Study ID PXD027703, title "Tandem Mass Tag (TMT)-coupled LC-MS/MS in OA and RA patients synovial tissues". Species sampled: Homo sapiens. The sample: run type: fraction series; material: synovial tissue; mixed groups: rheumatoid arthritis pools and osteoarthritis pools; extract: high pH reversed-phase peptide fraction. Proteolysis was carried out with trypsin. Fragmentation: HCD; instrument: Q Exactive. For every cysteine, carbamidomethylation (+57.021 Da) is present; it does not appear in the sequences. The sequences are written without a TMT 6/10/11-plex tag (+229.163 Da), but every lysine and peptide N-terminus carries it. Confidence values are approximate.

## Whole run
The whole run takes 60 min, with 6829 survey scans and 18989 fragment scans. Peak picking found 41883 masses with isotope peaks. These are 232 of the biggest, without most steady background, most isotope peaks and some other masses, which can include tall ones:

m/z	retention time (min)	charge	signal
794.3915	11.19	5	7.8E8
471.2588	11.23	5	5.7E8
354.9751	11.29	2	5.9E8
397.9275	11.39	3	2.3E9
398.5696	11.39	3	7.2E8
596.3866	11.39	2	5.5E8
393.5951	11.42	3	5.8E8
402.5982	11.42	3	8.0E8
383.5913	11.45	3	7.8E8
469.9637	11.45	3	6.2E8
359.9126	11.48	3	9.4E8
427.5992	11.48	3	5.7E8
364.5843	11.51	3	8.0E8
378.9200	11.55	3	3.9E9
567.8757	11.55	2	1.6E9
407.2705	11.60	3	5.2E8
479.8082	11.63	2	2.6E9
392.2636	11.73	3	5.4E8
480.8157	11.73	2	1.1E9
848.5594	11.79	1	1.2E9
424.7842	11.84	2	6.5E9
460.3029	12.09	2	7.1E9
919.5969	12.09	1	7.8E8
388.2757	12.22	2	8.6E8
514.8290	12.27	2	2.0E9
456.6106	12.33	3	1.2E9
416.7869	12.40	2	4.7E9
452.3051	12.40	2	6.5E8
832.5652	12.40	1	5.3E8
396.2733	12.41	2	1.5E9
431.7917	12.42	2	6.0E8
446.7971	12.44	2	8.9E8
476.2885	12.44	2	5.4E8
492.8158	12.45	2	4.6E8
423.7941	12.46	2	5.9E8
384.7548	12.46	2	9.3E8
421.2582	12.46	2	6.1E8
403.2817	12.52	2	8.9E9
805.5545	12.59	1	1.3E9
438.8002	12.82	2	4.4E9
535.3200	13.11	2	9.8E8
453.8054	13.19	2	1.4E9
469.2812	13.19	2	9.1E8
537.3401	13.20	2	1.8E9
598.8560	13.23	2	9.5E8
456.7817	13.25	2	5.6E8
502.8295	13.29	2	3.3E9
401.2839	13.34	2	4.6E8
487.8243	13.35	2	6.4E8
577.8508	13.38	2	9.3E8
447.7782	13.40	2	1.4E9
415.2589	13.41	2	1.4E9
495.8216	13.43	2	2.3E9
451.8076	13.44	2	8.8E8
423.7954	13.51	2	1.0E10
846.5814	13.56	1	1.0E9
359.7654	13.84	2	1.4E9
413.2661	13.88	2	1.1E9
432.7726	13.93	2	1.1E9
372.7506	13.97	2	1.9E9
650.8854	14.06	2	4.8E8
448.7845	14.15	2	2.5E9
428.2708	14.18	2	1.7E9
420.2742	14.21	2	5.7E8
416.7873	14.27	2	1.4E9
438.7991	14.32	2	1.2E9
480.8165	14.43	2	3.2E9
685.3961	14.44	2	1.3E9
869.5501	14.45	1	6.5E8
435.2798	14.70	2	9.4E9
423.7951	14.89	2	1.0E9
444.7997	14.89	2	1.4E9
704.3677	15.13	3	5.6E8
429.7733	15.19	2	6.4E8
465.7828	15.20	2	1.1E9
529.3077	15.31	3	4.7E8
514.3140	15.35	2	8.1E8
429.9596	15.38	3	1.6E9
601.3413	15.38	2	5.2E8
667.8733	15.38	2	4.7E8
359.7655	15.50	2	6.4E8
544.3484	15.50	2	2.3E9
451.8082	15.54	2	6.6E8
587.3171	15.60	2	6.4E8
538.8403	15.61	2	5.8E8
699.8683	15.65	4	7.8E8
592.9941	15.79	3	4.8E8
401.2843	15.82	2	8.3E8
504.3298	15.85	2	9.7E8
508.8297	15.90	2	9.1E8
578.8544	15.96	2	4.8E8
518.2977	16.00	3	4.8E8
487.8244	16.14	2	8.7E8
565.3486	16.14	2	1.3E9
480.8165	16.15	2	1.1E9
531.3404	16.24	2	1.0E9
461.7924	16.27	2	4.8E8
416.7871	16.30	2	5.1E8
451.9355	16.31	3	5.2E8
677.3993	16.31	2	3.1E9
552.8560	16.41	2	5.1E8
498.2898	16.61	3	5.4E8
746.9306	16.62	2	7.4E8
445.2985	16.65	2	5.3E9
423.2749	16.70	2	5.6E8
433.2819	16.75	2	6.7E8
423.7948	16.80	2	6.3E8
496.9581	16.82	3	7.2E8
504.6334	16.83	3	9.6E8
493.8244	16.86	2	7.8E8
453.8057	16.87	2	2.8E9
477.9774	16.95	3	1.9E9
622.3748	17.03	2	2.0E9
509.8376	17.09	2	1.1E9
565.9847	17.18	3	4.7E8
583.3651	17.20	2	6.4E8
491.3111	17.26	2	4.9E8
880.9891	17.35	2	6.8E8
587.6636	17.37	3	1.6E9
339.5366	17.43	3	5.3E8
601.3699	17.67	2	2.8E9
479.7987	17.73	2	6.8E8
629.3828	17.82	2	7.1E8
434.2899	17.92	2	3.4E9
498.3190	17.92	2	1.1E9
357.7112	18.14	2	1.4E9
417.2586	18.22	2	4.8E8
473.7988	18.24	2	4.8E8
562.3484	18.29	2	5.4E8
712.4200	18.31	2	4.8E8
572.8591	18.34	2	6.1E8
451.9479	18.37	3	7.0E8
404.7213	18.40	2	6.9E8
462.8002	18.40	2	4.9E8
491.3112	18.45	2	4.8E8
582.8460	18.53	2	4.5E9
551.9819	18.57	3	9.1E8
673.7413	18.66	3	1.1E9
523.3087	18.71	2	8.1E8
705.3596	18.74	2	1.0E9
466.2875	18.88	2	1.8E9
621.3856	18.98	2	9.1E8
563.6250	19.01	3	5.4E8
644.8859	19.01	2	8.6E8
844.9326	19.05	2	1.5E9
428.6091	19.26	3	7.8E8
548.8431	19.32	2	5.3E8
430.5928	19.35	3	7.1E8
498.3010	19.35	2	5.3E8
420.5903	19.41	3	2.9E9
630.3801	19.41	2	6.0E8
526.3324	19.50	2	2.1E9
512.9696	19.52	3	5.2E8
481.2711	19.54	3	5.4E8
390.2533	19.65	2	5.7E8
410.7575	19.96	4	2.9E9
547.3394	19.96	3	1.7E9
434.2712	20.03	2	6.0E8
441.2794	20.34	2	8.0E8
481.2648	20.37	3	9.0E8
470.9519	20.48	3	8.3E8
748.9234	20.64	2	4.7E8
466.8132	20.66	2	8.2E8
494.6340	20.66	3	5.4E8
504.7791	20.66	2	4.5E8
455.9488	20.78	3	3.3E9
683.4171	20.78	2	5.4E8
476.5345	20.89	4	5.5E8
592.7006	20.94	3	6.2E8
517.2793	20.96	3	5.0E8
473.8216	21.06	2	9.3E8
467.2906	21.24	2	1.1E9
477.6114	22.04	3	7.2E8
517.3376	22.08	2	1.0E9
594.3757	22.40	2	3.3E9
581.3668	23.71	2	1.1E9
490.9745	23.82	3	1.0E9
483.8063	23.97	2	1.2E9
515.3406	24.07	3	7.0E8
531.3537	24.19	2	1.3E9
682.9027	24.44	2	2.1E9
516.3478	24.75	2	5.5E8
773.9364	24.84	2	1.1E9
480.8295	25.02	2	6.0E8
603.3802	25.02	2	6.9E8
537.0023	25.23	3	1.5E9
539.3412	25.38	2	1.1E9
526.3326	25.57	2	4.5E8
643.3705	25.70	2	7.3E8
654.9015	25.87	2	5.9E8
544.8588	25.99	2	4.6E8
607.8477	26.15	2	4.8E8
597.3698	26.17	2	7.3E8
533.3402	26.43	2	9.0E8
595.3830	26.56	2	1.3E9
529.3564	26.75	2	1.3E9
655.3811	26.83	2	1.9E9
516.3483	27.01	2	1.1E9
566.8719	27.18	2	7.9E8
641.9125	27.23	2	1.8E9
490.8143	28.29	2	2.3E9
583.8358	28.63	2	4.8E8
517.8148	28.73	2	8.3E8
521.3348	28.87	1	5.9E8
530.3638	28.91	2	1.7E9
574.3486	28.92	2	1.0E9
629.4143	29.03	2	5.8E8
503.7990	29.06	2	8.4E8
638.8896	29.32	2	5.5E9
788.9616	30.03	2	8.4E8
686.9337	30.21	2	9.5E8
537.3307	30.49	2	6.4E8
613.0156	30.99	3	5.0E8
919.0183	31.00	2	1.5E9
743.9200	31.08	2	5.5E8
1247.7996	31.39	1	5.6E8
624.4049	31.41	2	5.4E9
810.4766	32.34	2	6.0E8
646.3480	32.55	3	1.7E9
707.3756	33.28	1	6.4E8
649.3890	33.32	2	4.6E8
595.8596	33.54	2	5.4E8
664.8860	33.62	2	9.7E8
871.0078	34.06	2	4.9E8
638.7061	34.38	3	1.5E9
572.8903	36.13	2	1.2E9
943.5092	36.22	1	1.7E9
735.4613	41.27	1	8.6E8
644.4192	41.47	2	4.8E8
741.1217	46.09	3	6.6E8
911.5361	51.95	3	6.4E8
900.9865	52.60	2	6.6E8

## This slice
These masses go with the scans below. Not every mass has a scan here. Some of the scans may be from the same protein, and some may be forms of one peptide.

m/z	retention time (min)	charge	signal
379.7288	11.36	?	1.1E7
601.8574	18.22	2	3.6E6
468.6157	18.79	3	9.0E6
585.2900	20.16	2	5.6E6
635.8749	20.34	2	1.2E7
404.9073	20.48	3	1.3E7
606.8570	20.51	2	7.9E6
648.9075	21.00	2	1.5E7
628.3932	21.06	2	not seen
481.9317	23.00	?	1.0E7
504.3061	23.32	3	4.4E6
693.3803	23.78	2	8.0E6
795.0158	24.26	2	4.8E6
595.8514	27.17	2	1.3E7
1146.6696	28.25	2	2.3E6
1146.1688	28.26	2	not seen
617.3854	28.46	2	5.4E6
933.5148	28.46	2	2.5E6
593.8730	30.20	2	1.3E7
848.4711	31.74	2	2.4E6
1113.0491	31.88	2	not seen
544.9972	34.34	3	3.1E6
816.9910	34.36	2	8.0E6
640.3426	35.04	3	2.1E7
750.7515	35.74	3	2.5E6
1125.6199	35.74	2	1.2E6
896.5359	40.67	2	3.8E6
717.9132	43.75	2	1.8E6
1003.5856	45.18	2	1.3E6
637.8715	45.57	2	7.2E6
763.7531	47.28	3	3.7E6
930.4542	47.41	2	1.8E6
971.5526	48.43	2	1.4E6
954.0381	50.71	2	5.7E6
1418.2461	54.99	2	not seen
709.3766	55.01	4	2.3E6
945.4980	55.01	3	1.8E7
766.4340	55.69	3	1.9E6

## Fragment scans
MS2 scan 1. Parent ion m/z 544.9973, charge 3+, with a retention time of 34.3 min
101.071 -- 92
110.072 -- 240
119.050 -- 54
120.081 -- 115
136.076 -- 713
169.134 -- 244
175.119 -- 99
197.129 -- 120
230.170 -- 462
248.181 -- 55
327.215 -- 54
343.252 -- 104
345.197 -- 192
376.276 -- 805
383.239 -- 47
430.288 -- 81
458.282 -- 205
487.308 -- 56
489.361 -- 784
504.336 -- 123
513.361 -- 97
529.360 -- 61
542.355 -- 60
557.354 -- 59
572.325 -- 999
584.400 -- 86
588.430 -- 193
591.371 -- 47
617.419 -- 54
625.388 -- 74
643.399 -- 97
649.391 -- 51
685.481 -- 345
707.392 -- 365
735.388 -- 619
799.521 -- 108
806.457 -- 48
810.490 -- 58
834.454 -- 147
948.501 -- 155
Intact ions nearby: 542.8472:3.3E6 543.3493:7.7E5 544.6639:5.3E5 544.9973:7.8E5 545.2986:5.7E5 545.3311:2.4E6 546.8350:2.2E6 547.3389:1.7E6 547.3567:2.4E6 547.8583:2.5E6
Peak assignments: 136.076 is Y immonium, 169.134 is int PV-CO, 197.129 is int PV, 230.170 is tag ion, 345.197 is b1, 376.276 is y1, 430.288 is a2, 458.282 is b2, 489.361 is y2, 572.325 is b3, 588.430 is y3, 685.481 is y4, 707.392 is a4, 735.388 is b4, 799.521 is y5, 806.457 is a5, 834.454 is b5, 948.501 is b6
Peptide matches:
#1 DINYVNPVIK: 0.99

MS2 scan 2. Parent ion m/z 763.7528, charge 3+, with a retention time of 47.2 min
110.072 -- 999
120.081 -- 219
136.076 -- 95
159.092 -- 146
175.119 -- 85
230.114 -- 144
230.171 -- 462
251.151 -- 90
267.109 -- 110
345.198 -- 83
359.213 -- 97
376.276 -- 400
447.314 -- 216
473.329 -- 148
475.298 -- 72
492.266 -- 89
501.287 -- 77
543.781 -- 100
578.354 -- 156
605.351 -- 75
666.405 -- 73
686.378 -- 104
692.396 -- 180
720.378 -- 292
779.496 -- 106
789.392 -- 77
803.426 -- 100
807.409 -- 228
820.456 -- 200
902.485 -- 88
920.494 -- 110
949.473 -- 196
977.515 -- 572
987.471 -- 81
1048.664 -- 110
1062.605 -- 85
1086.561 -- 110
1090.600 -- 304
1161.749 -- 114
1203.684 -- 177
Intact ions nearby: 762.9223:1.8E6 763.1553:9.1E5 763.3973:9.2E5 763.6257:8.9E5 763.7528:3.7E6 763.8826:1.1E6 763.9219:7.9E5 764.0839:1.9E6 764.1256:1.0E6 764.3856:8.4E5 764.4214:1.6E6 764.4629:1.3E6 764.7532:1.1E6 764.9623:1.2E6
Peak assignments: 110.072 is H immonium, 120.081 is F immonium, 230.171 is tag ion, 251.151 is int LH, 267.109 is int HE, 345.198 is b1, 376.276 is y1, 447.314 is y2, 492.266 is b2, 543.781 is y7(2+), 578.354 is y3, 605.351 is b3, 692.396 is y4, 720.378 is b4, 789.392 is b5-H2O, 803.426 is y5-NH3, 807.409 is b5, 820.456 is y5, 902.485 is b6-H2O, 920.494 is b6, 977.515 is b7, 1062.605 is a8, 1086.561 is y7, 1090.600 is b8, 1203.684 is b9
Peptide matches:
#1 DFIDSLGLLHEQNMAK: 0.99

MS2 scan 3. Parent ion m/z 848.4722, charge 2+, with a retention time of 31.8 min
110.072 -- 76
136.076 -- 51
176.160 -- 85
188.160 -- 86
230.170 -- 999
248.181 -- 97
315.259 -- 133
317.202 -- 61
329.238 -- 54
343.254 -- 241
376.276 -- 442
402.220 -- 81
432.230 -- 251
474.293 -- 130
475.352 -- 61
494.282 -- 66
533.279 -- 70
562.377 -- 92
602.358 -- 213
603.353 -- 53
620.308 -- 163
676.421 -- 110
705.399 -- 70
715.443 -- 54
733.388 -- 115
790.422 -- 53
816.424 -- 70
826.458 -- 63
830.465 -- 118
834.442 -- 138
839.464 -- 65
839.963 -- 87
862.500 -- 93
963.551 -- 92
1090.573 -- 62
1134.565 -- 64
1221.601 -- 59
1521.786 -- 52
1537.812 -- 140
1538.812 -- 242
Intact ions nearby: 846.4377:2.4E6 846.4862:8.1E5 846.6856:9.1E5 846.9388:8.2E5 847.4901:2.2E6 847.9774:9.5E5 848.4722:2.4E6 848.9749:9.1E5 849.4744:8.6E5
Peak assignments: 230.170 is tag ion, 317.202 is b1, 376.276 is y1, 432.230 is b2, 533.279 is b3, 562.377 is y3, 620.308 is b4, 676.421 is y4, 705.399 is a5, 733.388 is b5, 816.424 is b6-H2O, 834.442 is b6, 839.464 is parent-H2O(2+), 839.963 is parent-NH3(2+), 862.500 is y5, 963.551 is y6, 1134.565 is b8, 1221.601 is b9
Peptide matches:
#1 SDTSLTWNSVK: 0.99

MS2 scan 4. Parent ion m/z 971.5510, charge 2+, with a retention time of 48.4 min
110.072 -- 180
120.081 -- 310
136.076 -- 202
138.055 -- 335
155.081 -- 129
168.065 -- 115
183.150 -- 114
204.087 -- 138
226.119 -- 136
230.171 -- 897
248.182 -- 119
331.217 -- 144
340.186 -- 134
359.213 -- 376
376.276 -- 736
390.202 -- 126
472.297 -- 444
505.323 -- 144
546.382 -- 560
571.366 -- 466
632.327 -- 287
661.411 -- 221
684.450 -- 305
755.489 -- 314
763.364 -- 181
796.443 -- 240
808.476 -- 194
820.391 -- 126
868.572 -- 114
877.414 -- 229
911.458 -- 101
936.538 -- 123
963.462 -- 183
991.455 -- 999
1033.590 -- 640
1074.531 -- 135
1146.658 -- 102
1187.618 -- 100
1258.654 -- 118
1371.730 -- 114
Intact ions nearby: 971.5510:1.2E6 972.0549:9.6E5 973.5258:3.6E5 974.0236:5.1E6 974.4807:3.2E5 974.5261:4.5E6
Peak assignments: 136.076 is Y immonium, 230.171 is tag ion, 331.217 is a1, 359.213 is b1, 376.276 is y1, 472.297 is b2, 505.323 is y2, 571.366 is b3, 684.450 is b4, 755.489 is b5, 796.443 is y4, 868.572 is b6, 1074.531 is y6, 1146.658 is b8, 1187.618 is y7, 1258.654 is y8, 1371.730 is y9
Peptide matches:
#1 ELVLALYDYQEK: 0.99

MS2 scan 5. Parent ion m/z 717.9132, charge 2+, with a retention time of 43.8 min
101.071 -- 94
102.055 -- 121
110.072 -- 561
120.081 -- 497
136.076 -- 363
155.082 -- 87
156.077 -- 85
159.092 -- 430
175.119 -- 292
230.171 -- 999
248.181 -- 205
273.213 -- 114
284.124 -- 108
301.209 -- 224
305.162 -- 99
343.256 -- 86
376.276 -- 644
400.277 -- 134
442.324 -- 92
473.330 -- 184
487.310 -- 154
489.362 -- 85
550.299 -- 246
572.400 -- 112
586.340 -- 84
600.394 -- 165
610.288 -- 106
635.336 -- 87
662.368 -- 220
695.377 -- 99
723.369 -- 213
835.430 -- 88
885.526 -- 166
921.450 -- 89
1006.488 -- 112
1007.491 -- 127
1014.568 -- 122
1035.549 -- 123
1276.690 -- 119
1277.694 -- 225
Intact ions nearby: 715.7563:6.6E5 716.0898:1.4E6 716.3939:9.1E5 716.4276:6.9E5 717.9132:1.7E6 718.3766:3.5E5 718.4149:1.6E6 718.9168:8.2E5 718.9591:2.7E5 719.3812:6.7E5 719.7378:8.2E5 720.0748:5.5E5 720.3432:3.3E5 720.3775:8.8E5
Peak assignments: 102.055 is E immonium, 120.081 is F immonium, 175.119 is y1, 230.171 is tag ion, 273.213 is a1, 301.209 is b1, 305.162 is y2-NH3, 400.277 is b2, 487.310 is b3, 550.299 is y4, 572.400 is a4, 600.394 is b4, 835.430 is y7, 885.526 is b7, 1014.568 is b8, 1035.549 is y9
Peptide matches:
#1 AVSILGDEVFR: 0.99

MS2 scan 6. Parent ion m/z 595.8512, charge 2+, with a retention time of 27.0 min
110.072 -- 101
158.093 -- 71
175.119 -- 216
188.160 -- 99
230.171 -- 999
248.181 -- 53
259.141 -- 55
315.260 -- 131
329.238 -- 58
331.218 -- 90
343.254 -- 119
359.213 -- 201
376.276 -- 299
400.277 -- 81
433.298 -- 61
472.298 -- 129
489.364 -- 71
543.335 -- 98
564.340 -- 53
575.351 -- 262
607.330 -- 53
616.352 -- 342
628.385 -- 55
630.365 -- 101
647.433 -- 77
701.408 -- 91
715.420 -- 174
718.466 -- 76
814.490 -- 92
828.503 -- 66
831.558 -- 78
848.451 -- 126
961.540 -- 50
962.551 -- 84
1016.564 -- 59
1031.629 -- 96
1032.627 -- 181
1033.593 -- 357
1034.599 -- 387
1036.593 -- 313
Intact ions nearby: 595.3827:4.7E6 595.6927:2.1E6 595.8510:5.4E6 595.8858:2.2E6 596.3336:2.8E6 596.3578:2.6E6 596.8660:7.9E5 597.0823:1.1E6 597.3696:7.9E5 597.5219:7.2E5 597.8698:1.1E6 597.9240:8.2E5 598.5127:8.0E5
Peak assignments: 158.093 is y1-NH3, 175.119 is y1, 230.171 is tag ion, 259.141 is y2-NH3, 315.260 is a1, 343.254 is b1, 400.277 is b2, 575.351 is y5, 616.352 is b4, 715.420 is b5, 828.503 is b6, 848.451 is y8
Peptide matches:
#1 IGTDVLSTR: 0.99

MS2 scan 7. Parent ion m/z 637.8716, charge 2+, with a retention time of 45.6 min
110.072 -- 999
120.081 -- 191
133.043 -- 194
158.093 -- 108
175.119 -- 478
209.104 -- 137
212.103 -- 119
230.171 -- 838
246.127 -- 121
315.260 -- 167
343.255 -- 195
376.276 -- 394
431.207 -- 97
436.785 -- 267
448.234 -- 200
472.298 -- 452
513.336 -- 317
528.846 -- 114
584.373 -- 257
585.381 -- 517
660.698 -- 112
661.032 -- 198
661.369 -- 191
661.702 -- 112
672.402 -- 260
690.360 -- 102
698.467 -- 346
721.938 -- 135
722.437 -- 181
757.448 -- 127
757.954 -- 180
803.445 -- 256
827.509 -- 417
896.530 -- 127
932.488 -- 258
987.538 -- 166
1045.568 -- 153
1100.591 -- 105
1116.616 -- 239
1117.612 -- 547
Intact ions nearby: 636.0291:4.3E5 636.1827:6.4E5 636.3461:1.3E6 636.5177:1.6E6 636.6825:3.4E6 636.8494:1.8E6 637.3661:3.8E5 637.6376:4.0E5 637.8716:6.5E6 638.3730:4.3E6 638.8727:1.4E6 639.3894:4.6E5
Peak assignments: 133.043 is C(cam) immonium, 158.093 is y1-NH3, 175.119 is y1, 230.171 is tag ion, 315.260 is a1, 343.255 is b1, 431.207 is y3-NH3, 448.234 is y3, 472.298 is b2, 585.381 is b3, 690.360 is y5, 698.467 is b4, 803.445 is y6, 827.509 is b5, 932.488 is y7, 987.538 is b6
Peptide matches:
#1 LELLECIR: 0.99

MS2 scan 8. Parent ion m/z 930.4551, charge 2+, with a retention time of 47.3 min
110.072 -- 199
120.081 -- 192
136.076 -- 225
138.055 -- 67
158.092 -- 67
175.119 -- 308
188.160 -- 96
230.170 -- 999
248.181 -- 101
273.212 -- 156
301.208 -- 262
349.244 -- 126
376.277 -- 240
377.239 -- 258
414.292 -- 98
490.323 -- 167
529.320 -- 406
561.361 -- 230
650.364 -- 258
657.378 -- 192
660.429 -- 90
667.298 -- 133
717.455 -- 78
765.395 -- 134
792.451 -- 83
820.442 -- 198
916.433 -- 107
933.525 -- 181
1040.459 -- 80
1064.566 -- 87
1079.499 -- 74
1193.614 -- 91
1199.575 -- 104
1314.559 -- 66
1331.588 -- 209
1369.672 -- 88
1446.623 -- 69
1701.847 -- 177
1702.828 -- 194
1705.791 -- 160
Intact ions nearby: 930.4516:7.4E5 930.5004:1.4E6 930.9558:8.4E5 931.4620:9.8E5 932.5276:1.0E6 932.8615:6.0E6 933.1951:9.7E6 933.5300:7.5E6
Peak assignments: 120.081 is F immonium, 136.076 is Y immonium, 158.092 is y1-NH3, 175.119 is y1, 230.170 is tag ion, 273.212 is a1, 301.208 is b1, 414.292 is b2, 529.320 is b3, 657.378 is b4, 667.298 is y5, 792.451 is a5, 820.442 is b5, 933.525 is b6, 1040.459 is y8, 1064.566 is b7, 1193.614 is b8, 1314.559 is y10-NH3, 1331.588 is y10, 1446.623 is y11
Peptide matches:
#1 ALDQYLMEFNACR: 0.99

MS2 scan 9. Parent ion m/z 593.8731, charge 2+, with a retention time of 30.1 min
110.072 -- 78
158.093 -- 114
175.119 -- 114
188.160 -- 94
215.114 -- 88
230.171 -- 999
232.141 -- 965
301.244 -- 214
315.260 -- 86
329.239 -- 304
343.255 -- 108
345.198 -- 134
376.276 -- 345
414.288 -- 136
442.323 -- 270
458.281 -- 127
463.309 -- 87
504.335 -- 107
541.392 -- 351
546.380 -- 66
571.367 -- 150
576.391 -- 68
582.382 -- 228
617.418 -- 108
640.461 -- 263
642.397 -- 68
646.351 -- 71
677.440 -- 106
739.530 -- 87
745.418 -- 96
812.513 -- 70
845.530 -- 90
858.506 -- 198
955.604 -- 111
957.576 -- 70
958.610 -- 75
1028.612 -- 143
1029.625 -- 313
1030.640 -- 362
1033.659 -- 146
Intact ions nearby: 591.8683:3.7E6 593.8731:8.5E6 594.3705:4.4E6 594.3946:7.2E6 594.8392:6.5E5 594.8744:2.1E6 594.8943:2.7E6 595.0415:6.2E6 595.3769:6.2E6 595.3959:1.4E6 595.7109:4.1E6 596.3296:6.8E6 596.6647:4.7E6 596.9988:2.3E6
Peak assignments: 158.093 is y1-NH3, 175.119 is y1, 215.114 is y2-NH3, 230.171 is tag ion, 232.141 is y2, 301.244 is a1, 329.239 is b1, 442.323 is b2, 541.392 is b3, 640.461 is b4, 646.351 is y6, 739.530 is b5, 745.418 is y7, 858.506 is y8, 955.604 is b7
Peptide matches:
#1 VLVVVTDGR: 0.99

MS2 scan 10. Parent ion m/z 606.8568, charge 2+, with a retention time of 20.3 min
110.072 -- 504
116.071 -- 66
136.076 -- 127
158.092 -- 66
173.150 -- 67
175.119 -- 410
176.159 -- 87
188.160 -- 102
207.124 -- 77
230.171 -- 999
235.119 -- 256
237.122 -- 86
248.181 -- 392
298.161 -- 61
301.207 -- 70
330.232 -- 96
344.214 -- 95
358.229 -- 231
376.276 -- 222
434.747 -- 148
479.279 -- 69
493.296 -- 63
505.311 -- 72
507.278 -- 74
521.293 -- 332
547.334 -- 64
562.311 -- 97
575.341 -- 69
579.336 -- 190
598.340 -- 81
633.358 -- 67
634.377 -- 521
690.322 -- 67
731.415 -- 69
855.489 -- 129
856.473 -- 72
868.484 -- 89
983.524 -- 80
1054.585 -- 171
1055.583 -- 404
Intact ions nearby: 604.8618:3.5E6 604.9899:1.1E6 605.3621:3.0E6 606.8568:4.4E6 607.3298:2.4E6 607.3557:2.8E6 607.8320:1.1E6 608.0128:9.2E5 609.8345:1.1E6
Peak assignments: 110.072 is H immonium, 136.076 is Y immonium, 158.092 is y1-NH3, 175.119 is y1, 207.124 is int PH-CO, 230.171 is tag ion, 235.119 is int PH, 330.232 is a1, 358.229 is b1, 434.747 is b5(2+), 493.296 is a2, 521.293 is b2, 562.311 is y5-NH3, 579.336 is y5, 598.340 is parent-NH3(2+), 634.377 is b3, 855.489 is y7, 868.484 is b5
Peptide matches:
#1 QYLPHVAR: 0.99

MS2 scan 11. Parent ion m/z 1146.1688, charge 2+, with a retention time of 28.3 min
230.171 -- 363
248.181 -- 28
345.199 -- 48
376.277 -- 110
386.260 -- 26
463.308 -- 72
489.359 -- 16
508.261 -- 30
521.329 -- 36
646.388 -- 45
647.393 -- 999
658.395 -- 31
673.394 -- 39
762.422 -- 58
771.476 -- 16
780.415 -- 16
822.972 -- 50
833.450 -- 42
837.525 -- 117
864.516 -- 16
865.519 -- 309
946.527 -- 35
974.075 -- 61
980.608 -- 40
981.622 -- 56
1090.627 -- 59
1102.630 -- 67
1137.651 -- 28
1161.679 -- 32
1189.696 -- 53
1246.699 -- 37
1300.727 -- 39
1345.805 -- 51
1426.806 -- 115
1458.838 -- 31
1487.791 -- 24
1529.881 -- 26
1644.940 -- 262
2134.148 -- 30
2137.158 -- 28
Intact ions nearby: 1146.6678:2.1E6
Peak assignments: 230.171 is tag ion, 345.199 is b1, 376.277 is y1, 463.308 is y2, 508.261 is b2, 521.329 is int YK, 647.393 is y4, 673.394 is b8(2+), 762.422 is y5, 822.972 is b11(2+), 833.450 is y6, 837.525 is a3, 865.519 is b3, 946.527 is y7, 974.075 is y14(2+), 1090.627 is b5, 1102.630 is y9, 1137.651 is parent-NH3(2+), 1189.696 is b6, 1246.699 is b7, 1345.805 is b8, 1426.806 is y12, 1644.940 is b11
Peptide matches:
#1 DYKPQVGVIADPSSK: 0.99

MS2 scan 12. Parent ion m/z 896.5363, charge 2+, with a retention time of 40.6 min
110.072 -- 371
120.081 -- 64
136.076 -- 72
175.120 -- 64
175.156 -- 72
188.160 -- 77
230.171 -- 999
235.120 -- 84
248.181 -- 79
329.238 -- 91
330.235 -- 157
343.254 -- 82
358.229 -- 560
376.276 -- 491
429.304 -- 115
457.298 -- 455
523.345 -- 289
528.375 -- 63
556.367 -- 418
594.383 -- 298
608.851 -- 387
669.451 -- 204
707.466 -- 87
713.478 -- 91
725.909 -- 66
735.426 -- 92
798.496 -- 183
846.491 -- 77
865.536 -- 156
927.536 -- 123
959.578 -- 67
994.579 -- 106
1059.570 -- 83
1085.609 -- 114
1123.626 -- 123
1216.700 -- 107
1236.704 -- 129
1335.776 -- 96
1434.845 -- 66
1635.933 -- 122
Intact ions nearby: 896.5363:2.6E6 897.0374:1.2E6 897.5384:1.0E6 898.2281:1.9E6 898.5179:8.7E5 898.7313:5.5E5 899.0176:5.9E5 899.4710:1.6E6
Peak assignments: 120.081 is F immonium, 230.171 is tag ion, 330.235 is a1, 358.229 is b1, 376.276 is y1, 429.304 is a2, 457.298 is b2, 523.345 is y2, 528.375 is a3, 556.367 is b3, 594.383 is y3, 669.451 is b4, 707.466 is y4, 798.496 is b5, 865.536 is y6, 927.536 is b6, 994.579 is y7, 1085.609 is b8, 1123.626 is y8, 1236.704 is y9, 1335.776 is y10, 1434.845 is y11
Peptide matches:
#1 QVVLEEGTIAFK: 0.99

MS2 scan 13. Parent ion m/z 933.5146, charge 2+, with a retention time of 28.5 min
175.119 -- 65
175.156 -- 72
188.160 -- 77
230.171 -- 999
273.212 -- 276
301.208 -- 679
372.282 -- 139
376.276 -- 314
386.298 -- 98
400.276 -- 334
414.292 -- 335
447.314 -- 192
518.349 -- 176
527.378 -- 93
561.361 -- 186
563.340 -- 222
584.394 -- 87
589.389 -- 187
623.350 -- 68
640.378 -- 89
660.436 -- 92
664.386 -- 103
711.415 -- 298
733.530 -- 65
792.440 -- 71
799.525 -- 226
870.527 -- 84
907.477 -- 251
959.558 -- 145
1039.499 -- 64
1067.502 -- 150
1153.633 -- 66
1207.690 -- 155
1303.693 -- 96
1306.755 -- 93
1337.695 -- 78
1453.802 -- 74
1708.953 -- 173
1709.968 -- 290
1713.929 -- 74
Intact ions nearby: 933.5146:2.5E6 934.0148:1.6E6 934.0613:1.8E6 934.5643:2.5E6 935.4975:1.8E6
Peak assignments: 230.171 is tag ion, 273.212 is a1, 301.208 is b1, 372.282 is a2, 376.276 is y1, 400.276 is b2, 447.314 is y2, 518.349 is y3, 563.340 is b3, 589.389 is y4, 664.386 is b4, 792.440 is b5, 799.525 is y6, 907.477 is b6, 959.558 is y7, 1067.502 is b7, 1303.693 is y10
Peptide matches:
#1 AVYTQDCPLAAAK: 0.99

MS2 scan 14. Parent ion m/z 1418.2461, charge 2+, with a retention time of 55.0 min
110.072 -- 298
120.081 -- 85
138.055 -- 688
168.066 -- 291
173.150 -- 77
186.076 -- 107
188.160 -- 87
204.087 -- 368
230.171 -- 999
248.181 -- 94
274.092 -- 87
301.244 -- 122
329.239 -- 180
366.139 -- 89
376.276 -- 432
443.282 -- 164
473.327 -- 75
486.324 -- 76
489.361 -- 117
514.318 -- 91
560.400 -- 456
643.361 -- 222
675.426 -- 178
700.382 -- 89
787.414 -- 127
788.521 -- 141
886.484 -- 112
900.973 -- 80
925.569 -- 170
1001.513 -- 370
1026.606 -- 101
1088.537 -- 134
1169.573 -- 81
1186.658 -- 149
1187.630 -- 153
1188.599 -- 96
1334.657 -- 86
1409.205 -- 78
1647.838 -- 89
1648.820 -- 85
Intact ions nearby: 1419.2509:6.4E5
Peak assignments: 110.072 is H immonium, 120.081 is F immonium, 230.171 is tag ion, 301.244 is a1, 329.239 is b1, 376.276 is y1, 443.282 is b2, 486.324 is a3, 489.361 is y2, 514.318 is b3, 560.400 is y3, 643.361 is b4, 675.426 is y4, 700.382 is b5, 787.414 is b6, 788.521 is y5, 886.484 is b7, 925.569 is y6, 1001.513 is b8, 1026.606 is y7, 1088.537 is b9, 1186.658 is y8, 1187.630 is b10, 1648.820 is b14
Peptide matches:
#1 VNAEGSVDSVFSQVCTHLDALK as its M+1 isotope: 0.99

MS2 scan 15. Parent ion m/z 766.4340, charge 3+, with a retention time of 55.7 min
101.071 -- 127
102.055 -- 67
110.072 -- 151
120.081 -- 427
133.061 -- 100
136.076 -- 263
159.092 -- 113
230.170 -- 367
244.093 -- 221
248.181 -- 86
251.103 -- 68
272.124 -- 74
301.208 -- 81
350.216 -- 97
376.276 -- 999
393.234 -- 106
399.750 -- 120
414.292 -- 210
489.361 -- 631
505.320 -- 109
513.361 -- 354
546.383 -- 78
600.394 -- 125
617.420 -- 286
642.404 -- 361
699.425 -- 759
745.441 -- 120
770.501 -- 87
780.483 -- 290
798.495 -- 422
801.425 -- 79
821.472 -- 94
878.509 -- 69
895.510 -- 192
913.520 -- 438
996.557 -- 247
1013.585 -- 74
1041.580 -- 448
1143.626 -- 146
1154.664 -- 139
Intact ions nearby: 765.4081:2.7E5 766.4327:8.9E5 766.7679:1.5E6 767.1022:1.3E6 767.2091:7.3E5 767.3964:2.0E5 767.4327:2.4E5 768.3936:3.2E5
Peak assignments: 101.071 is Q immonium, 102.055 is E immonium, 120.081 is F immonium, 136.076 is Y immonium, 230.170 is tag ion, 244.093 is int DQ, 272.124 is int GVD, 301.208 is b1, 376.276 is y1, 414.292 is b2, 489.361 is y2, 513.361 is b3, 600.394 is y3-NH3, 617.420 is y3, 642.404 is b4, 699.425 is b5, 770.501 is a6, 780.483 is y4, 798.495 is b6, 895.510 is y5, 913.520 is b7, 996.557 is y6, 1013.585 is a8, 1041.580 is b8, 1143.626 is y7, 1154.664 is b9
Peptide matches:
#1 ALVEGVDQLFTDYQIK: 0.99

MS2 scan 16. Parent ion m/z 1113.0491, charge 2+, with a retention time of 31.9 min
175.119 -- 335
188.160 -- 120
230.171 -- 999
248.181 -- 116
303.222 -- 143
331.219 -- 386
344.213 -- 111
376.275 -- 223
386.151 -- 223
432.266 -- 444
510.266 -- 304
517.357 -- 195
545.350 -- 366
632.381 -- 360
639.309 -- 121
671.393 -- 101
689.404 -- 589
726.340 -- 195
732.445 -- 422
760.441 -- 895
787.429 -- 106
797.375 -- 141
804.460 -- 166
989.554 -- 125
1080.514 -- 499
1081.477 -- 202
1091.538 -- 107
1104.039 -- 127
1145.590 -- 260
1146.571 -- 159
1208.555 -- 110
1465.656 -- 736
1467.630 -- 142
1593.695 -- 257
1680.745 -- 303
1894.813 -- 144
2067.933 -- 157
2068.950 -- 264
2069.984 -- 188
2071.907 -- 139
Peak assignments: 175.119 is y1, 230.171 is tag ion, 303.222 is a1, 331.219 is b1, 386.151 is int PCQ, 432.266 is b2, 510.266 is y4, 517.357 is a3, 545.350 is b3, 632.381 is b4, 639.309 is y5, 671.393 is b5-H2O, 689.404 is b5, 726.340 is y6, 732.445 is a6, 760.441 is b6, 797.375 is y7, 1080.514 is y9, 1104.039 is parent-H2O(2+), 1145.590 is b9, 1465.656 is y12, 1680.745 is y15
Peptide matches:
#1 TTLSGAPCQPWASEATYR: 0.99

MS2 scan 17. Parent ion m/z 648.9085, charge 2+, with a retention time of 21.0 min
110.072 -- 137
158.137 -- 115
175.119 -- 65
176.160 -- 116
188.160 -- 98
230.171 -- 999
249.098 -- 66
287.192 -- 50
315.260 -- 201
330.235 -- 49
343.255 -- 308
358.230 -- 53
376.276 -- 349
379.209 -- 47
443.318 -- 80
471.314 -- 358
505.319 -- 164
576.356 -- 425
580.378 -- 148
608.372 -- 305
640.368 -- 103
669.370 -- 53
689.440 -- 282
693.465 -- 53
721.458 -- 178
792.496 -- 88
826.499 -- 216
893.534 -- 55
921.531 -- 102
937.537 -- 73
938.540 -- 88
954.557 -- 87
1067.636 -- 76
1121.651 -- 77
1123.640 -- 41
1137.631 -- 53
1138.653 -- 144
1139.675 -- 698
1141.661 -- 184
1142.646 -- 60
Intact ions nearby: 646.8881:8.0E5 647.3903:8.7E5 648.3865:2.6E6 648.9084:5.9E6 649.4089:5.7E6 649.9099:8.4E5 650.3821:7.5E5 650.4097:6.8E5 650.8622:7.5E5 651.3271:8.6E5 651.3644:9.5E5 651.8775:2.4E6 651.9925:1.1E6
Peak assignments: 110.072 is H immonium, 230.171 is tag ion, 315.260 is a1, 343.255 is b1, 376.276 is y1, 379.209 is int QHL, 443.318 is a2, 471.314 is b2, 505.319 is y2, 576.356 is y3, 580.378 is a3, 608.372 is b3, 689.440 is y4, 693.465 is a4, 721.458 is b4, 792.496 is b5, 826.499 is y5, 921.531 is b6, 937.537 is y6-NH3, 954.557 is y6
Peptide matches:
#1 LQHLAEK: 0.99

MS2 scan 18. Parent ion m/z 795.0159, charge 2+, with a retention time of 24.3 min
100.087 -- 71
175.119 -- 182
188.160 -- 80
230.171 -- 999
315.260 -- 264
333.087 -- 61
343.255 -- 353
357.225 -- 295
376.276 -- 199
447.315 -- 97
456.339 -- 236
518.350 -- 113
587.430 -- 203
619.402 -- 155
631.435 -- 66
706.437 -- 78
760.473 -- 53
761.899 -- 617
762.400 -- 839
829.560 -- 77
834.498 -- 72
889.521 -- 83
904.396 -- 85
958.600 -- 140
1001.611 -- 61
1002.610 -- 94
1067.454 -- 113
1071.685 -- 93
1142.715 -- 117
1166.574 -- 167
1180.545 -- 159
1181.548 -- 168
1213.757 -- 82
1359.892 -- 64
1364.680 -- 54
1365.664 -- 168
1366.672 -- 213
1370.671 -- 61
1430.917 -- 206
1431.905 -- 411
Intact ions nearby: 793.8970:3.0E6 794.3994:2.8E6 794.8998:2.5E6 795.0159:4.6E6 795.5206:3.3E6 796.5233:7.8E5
Peak assignments: 230.171 is tag ion, 376.276 is y1, 447.315 is y2, 518.350 is y3, 587.430 is b1, 631.435 is y4, 760.473 is y5, 829.560 is b3, 889.521 is y6, 958.600 is b4, 1002.610 is y7, 1071.685 is b5, 1142.715 is b6, 1213.757 is b7
Peptide matches:
#1 KIEEIAAK: 0.99
Probably mixed in: ILYSQCGDVM[Oxidation]R/2 at m/z 793.90, with 175.119 is y1, 456.339 is b2, 619.402 is b3, 706.437 is b4, 834.498 is b5, 1166.574 is b8

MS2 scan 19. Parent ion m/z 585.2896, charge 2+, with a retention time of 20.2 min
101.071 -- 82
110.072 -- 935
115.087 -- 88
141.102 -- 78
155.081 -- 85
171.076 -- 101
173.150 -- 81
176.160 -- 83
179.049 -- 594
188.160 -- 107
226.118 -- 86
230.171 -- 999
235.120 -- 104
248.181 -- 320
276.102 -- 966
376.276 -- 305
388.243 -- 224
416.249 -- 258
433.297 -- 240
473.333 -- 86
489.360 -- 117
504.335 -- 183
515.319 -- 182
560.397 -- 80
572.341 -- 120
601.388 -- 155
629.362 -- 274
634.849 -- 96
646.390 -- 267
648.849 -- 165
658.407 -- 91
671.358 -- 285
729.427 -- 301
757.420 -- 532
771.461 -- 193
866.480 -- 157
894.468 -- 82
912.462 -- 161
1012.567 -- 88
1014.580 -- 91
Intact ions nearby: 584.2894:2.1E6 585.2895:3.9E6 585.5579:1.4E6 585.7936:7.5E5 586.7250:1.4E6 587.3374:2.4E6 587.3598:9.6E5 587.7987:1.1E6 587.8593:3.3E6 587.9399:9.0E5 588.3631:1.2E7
Peak assignments: 101.071 is Q immonium, 110.072 is H immonium, 179.049 is y1, 230.171 is tag ion, 235.120 is int HP, 276.102 is y2, 416.249 is b1, 515.319 is b2, 572.341 is b3, 629.362 is b4, 729.427 is a5, 757.420 is b5
Peptide matches:
#1 WVGGQHPC: 0.99

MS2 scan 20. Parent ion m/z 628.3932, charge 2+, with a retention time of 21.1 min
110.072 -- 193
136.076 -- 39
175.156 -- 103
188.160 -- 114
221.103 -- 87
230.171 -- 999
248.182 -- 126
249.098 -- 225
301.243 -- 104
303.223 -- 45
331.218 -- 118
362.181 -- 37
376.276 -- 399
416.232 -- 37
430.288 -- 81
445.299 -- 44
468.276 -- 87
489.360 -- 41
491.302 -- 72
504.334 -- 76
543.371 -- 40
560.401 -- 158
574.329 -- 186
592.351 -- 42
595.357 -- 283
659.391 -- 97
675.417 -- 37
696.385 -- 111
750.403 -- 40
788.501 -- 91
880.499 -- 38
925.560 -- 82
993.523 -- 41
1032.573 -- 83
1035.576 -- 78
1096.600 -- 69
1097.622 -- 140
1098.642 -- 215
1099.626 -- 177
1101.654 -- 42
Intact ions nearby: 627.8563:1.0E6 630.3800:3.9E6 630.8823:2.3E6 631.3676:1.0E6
Peak assignments: 110.072 is H immonium, 230.171 is tag ion, 303.223 is a1, 331.218 is b1, 376.276 is y1, 468.276 is b2, 489.360 is y2, 543.371 is y3-NH3, 560.401 is y3, 675.417 is y4, 696.385 is b4, 788.501 is y5, 880.499 is b6, 925.560 is y6
Peptide matches:
#1 THLDALK: 0.99

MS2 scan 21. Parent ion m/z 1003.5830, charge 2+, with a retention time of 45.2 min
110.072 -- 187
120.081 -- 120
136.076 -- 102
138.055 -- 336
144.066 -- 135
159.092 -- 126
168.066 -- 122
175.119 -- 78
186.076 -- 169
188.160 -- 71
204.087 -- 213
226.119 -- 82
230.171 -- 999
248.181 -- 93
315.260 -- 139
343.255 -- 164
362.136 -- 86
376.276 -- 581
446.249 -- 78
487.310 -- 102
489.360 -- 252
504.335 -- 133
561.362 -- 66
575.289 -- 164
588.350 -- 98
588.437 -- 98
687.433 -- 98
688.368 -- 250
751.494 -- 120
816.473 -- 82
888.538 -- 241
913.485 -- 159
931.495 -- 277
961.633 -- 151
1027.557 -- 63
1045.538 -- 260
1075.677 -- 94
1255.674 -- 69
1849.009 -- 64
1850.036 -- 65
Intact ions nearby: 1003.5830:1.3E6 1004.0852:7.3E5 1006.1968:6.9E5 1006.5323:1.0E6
Peak assignments: 136.076 is Y immonium, 230.171 is tag ion, 315.260 is a1, 343.255 is b1, 376.276 is y1, 487.310 is b3, 489.360 is y2, 588.350 is b4, 687.433 is b5, 751.494 is y4, 816.473 is b6, 913.485 is b7-H2O, 931.495 is b7, 961.633 is y6, 1045.538 is b8, 1075.677 is y7, 1255.674 is b10
Peptide matches:
#1 IGSTVEDNPLYVLK: 0.99

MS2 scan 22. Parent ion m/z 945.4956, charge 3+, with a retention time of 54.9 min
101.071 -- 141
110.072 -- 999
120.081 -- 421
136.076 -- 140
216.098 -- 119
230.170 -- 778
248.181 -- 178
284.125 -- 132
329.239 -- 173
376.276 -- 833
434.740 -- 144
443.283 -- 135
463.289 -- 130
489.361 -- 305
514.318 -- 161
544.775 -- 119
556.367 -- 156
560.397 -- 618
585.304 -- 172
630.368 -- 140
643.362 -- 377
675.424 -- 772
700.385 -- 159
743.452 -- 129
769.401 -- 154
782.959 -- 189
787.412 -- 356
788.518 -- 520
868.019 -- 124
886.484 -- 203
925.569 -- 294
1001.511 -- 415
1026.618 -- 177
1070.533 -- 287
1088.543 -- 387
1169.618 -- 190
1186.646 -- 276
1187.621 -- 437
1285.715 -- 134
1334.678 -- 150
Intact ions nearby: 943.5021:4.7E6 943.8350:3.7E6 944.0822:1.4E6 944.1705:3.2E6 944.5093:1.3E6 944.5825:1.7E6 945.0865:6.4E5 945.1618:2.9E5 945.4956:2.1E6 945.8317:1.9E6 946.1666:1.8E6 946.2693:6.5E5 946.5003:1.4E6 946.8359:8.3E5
Against scan 20, the neutral mass is about 1578.69 Da heavier. Recurring here: scan 20's y1, y2, y3, y4 and y6.
Peak assignments: 101.071 is Q immonium, 110.072 is H immonium, 120.081 is F immonium, 216.098 is int SQ, 230.170 is tag ion, 329.239 is b1, 376.276 is y1, 443.283 is b2, 463.289 is y6(2+), 489.361 is y2, 514.318 is b3, 560.397 is y3, 643.362 is b4, 675.424 is y4, 700.385 is b5, 769.401 is b6-H2O, 787.412 is b6, 886.484 is b7, 925.569 is y6, 1001.511 is b8, 1026.618 is y7, 1070.533 is b9-H2O, 1088.543 is b9, 1186.646 is y8, 1187.621 is b10, 1285.715 is y9, 1334.678 is b11
Peptide matches:
#1 VNAEGSVDSVFSQVCTHLDALK: 0.99

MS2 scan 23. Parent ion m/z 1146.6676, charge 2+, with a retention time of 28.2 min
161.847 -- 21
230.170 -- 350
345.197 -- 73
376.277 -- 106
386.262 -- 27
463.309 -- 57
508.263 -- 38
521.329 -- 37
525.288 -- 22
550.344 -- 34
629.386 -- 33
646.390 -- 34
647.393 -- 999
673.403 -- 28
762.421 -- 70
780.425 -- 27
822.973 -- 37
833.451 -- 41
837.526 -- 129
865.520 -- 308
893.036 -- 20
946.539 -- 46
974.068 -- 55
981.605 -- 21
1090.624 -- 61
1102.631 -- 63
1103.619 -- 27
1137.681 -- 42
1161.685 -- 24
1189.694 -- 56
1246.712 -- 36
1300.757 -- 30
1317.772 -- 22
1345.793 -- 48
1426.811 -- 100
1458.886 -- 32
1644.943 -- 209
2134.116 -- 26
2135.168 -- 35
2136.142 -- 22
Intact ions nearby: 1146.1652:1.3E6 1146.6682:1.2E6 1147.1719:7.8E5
Peak assignments: 230.170 is tag ion, 345.197 is b1, 376.277 is y1, 463.309 is y2, 508.263 is b2, 521.329 is int YK, 550.344 is y3, 629.386 is y4-H2O, 647.393 is y4, 673.403 is b8(2+), 762.421 is y5, 822.973 is b11(2+), 833.451 is y6, 837.526 is a3, 865.520 is b3, 946.539 is y7, 974.068 is y14(2+), 1090.624 is b5, 1102.631 is y9, 1189.694 is b6, 1246.712 is b7, 1345.793 is b8, 1426.811 is y12, 1458.886 is b9, 1644.943 is b11
Peptide matches:
#1 DYKPQVGVIADPSSK as its M+1 isotope: 0.99

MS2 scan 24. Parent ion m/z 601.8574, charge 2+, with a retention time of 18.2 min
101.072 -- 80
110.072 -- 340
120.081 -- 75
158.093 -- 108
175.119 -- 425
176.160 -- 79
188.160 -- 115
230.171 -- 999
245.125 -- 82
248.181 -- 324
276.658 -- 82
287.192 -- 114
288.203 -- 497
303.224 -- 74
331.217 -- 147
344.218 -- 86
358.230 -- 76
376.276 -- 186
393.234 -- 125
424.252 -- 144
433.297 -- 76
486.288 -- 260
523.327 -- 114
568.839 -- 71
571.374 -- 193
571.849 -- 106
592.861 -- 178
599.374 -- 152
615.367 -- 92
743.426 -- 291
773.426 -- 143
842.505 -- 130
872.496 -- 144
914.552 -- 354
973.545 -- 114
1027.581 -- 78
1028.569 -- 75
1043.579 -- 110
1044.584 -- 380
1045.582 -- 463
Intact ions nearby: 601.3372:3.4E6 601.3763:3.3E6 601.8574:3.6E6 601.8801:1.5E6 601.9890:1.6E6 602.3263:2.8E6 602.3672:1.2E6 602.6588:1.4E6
Peak assignments: 158.093 is y1-NH3, 175.119 is y1, 230.171 is tag ion, 245.125 is y2-NH3, 303.224 is a1, 331.217 is b1, 615.367 is b5, 743.426 is b7, 773.426 is y9, 872.496 is y10
Peptide matches:
#1 TVGGAAGVVSR: 0.99

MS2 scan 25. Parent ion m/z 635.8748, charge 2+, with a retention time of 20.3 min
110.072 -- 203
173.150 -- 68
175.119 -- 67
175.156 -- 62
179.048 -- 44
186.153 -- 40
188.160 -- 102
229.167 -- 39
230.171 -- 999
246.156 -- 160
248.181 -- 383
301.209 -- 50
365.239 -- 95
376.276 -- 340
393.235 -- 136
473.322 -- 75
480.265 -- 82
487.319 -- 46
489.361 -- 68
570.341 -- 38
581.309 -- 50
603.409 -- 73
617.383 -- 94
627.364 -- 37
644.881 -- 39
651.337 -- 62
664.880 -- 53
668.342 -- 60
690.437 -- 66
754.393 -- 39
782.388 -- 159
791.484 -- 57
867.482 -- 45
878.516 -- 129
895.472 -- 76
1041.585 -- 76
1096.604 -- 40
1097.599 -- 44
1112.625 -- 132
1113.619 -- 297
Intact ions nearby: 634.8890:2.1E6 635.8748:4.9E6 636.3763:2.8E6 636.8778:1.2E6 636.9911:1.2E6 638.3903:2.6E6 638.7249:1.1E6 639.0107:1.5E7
Peak assignments: 230.171 is tag ion, 365.239 is a1, 376.276 is y1, 393.235 is b1, 480.265 is b2, 489.361 is y2, 581.309 is b3, 603.409 is y3, 627.364 is parent-NH3(2+), 668.342 is b4, 690.437 is y4, 754.393 is a5, 782.388 is b5, 791.484 is y5, 867.482 is a6, 878.516 is y6, 895.472 is b6
Peptide matches:
#1 YSTSNIK: 0.99

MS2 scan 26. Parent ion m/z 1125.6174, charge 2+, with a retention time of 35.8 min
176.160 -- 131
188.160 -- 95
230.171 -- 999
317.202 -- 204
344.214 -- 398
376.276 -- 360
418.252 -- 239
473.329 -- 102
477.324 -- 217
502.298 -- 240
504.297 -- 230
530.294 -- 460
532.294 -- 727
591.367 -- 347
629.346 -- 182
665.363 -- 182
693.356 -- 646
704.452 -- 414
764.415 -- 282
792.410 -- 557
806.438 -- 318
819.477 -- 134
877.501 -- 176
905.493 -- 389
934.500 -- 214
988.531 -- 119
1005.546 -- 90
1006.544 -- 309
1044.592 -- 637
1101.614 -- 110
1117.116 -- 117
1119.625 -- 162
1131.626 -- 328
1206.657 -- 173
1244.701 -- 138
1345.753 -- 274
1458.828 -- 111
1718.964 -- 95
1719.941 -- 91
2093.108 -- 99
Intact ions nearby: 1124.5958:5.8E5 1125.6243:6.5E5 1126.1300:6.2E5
Peak assignments: 230.171 is tag ion, 317.202 is b1, 376.276 is y1, 418.252 is b2, 477.324 is y2, 504.297 is a3, 532.294 is b3, 591.367 is y3, 629.346 is b4, 704.452 is y4, 764.415 is a5, 792.410 is b5, 819.477 is y5, 877.501 is a6, 905.493 is b6, 988.531 is b7-H2O, 1006.544 is b7, 1044.592 is y7, 1101.614 is b8-H2O, 1117.116 is parent-NH3(2+), 1119.625 is b8, 1131.626 is y8, 1206.657 is b9, 1244.701 is y9, 1345.753 is y10, 1458.828 is y11, 1718.964 is y13
Peptide matches:
#1 STNPYITLSPQDINTK: 0.99

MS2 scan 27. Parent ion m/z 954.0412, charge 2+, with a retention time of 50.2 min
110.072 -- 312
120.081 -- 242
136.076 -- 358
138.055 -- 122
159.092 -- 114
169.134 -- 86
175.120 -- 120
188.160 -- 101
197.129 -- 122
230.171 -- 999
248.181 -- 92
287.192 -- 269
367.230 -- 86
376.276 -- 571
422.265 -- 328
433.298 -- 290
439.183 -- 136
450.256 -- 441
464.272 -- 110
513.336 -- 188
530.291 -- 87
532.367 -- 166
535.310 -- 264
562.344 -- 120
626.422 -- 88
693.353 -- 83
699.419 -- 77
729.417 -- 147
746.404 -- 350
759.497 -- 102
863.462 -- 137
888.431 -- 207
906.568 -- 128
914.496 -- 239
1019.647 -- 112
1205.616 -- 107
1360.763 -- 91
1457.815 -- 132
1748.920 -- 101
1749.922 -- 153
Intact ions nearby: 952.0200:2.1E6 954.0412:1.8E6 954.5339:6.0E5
Peak assignments: 120.081 is F immonium, 136.076 is Y immonium, 230.171 is tag ion, 287.192 is b1, 376.276 is y1, 422.265 is a2, 433.298 is y2, 439.183 is int PPED, 450.256 is b2, 532.367 is y3, 729.417 is y11(2+), 759.497 is y5, 888.431 is b6, 906.568 is y6, 1019.647 is y7, 1360.763 is y10, 1457.815 is y11
Peptide matches:
#1 GYPPEDIFNLVGK: 0.99

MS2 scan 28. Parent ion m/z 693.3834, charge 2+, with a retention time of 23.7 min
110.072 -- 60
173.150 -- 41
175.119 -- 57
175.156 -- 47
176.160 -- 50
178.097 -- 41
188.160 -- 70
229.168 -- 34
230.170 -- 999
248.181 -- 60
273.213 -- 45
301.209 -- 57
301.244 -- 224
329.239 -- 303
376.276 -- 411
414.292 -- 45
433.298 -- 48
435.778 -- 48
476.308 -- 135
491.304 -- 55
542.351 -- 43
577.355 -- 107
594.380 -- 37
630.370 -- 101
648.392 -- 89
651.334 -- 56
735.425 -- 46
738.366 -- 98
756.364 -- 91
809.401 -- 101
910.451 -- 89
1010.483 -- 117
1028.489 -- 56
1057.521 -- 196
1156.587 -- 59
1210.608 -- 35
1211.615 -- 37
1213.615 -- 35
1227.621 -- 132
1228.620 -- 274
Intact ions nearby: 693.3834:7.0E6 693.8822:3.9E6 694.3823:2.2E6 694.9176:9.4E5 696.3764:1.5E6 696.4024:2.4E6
Peak assignments: 230.170 is tag ion, 301.244 is a1, 329.239 is b1, 376.276 is y1, 476.308 is b2, 491.304 is y2, 577.355 is b3, 648.392 is b4, 651.334 is y3, 735.425 is b5, 738.366 is y4, 809.401 is y5, 910.451 is y6, 1010.483 is b7, 1057.521 is y7
Peptide matches:
#1 VFTASCDK: 0.90

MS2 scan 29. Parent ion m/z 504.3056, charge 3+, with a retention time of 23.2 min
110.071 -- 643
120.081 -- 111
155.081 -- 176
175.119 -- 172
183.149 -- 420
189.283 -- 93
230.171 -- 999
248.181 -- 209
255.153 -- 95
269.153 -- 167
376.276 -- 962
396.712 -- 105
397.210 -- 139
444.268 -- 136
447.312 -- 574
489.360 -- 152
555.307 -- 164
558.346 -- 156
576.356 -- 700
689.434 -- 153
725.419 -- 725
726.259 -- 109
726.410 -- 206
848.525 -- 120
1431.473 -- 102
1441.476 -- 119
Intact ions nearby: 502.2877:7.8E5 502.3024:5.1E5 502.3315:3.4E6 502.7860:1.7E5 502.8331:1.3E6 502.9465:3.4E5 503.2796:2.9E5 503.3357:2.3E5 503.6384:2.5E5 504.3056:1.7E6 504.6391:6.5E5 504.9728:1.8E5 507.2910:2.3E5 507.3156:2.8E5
Peak assignments: 110.071 is H immonium, 155.081 is int GP, 230.171 is tag ion, 269.153 is b3-H2O(2+), 376.276 is y1, 397.210 is int GPLE, 447.312 is y2, 555.307 is b3, 558.346 is y3-H2O, 576.356 is y3, 689.434 is y4, 725.419 is b5
Peptide matches:
#1 HTSLGPLEAK: 0.99

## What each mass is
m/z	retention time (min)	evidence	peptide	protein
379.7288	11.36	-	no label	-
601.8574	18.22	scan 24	TVGGAAGVVSR	VPS13C
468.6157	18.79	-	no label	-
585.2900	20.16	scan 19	WVGGQHPC	NANS
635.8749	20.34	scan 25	YSTSNIK	C5
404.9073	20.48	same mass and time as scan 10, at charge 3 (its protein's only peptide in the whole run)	QYLPHVAR	SURF4 (rests on one peptide)
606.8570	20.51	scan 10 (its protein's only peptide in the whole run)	QYLPHVAR	SURF4 (rests on one peptide)
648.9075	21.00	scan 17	LQHLAEK	ACTN3
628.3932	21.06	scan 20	THLDALK	AK1
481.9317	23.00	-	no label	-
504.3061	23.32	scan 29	HTSLGPLEAK	C8A
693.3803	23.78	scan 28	VFTASCDK	RAE1
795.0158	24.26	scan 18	KIEEIAAK	C5
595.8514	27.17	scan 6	IGTDVLSTR	CPA3
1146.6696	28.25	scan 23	DYKPQVGVIADPSSK as its M+1 isotope	COL12A1
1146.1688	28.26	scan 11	DYKPQVGVIADPSSK	COL12A1
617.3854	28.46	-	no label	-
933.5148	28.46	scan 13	AVYTQDCPLAAAK	AARS1
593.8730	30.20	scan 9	VLVVVTDGR	COL12A1
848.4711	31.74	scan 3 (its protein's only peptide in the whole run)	SDTSLTWNSVK	LTF (rests on one peptide)
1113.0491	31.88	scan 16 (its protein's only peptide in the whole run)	TTLSGAPCQPWASEATYR	F12 (rests on one peptide)
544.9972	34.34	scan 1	DINYVNPVIK	C5
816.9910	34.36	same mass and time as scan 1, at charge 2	DINYVNPVIK	C5
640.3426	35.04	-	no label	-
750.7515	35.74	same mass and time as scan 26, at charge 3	STNPYITLSPQDINTK	ACTN3
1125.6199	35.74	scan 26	STNPYITLSPQDINTK	ACTN3
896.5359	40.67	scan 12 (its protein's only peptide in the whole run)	QVVLEEGTIAFK	CD36 (rests on one peptide)
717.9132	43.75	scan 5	AVSILGDEVFR	VPS13C
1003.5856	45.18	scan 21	IGSTVEDNPLYVLK	CPA3
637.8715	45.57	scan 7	LELLECIR	BCAT2
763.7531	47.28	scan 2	DFIDSLGLLHEQNMAK	EIF3M
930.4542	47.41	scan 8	ALDQYLMEFNACR	C8A
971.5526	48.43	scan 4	ELVLALYDYQEK	SPTAN1
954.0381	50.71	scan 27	GYPPEDIFNLVGK	NANS
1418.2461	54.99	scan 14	VNAEGSVDSVFSQVCTHLDALK as its M+1 isotope	AK1
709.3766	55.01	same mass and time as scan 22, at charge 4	VNAEGSVDSVFSQVCTHLDALK	AK1
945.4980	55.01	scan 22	VNAEGSVDSVFSQVCTHLDALK	AK1
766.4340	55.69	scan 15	ALVEGVDQLFTDYQIK	C5

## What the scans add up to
- Scans 1, 15, 18 and 25: 4 peptides of Complement C5 (C5, P01031). These scans cover residues 682-689, 1263-1272, 1441-1456 and 1509-1515 of its 1676 residues.
- Scans 5 and 24: 2 peptides of Intermembrane lipid transfer protein VPS13C (VPS13C, Q709C8). These scans cover residues 1661-1671 and 3470-3480 of its 3753 residues.
- Scans 6 and 21: 2 peptides of Mast cell carboxypeptidase A (CPA3, P15088). These scans cover residues 145-158 and 333-341 of its 417 residues.
- Scans 8 and 29: 2 peptides of Complement component C8 alpha chain (C8A, P07357). These scans cover residues 470-479 and 486-498 of its 584 residues.
- Scans 9, 11 and 23: 2 peptides of Collagen alpha-1(XII) chain (COL12A1, Q99715). These scans cover residues 2428-2436 and 2603-2617 of its 3063 residues.
- Scans 14, 20 and 22: 2 peptides of Adenylate kinase isoenzyme 1 (AK1, P00568). These scans cover residues 173-194 of its 194 residues.
- Scans 17 and 26: 2 peptides of Alpha-actinin-3 (ACTN3, Q08043). These scans cover residues 406-412 and 602-617 of its 901 residues.
- Scans 19 and 27: 2 peptides of N-acetylneuraminate-9-phosphate synthase (NANS, Q9NR45). These scans cover residues 12-19 and 321-333 of its 359 residues.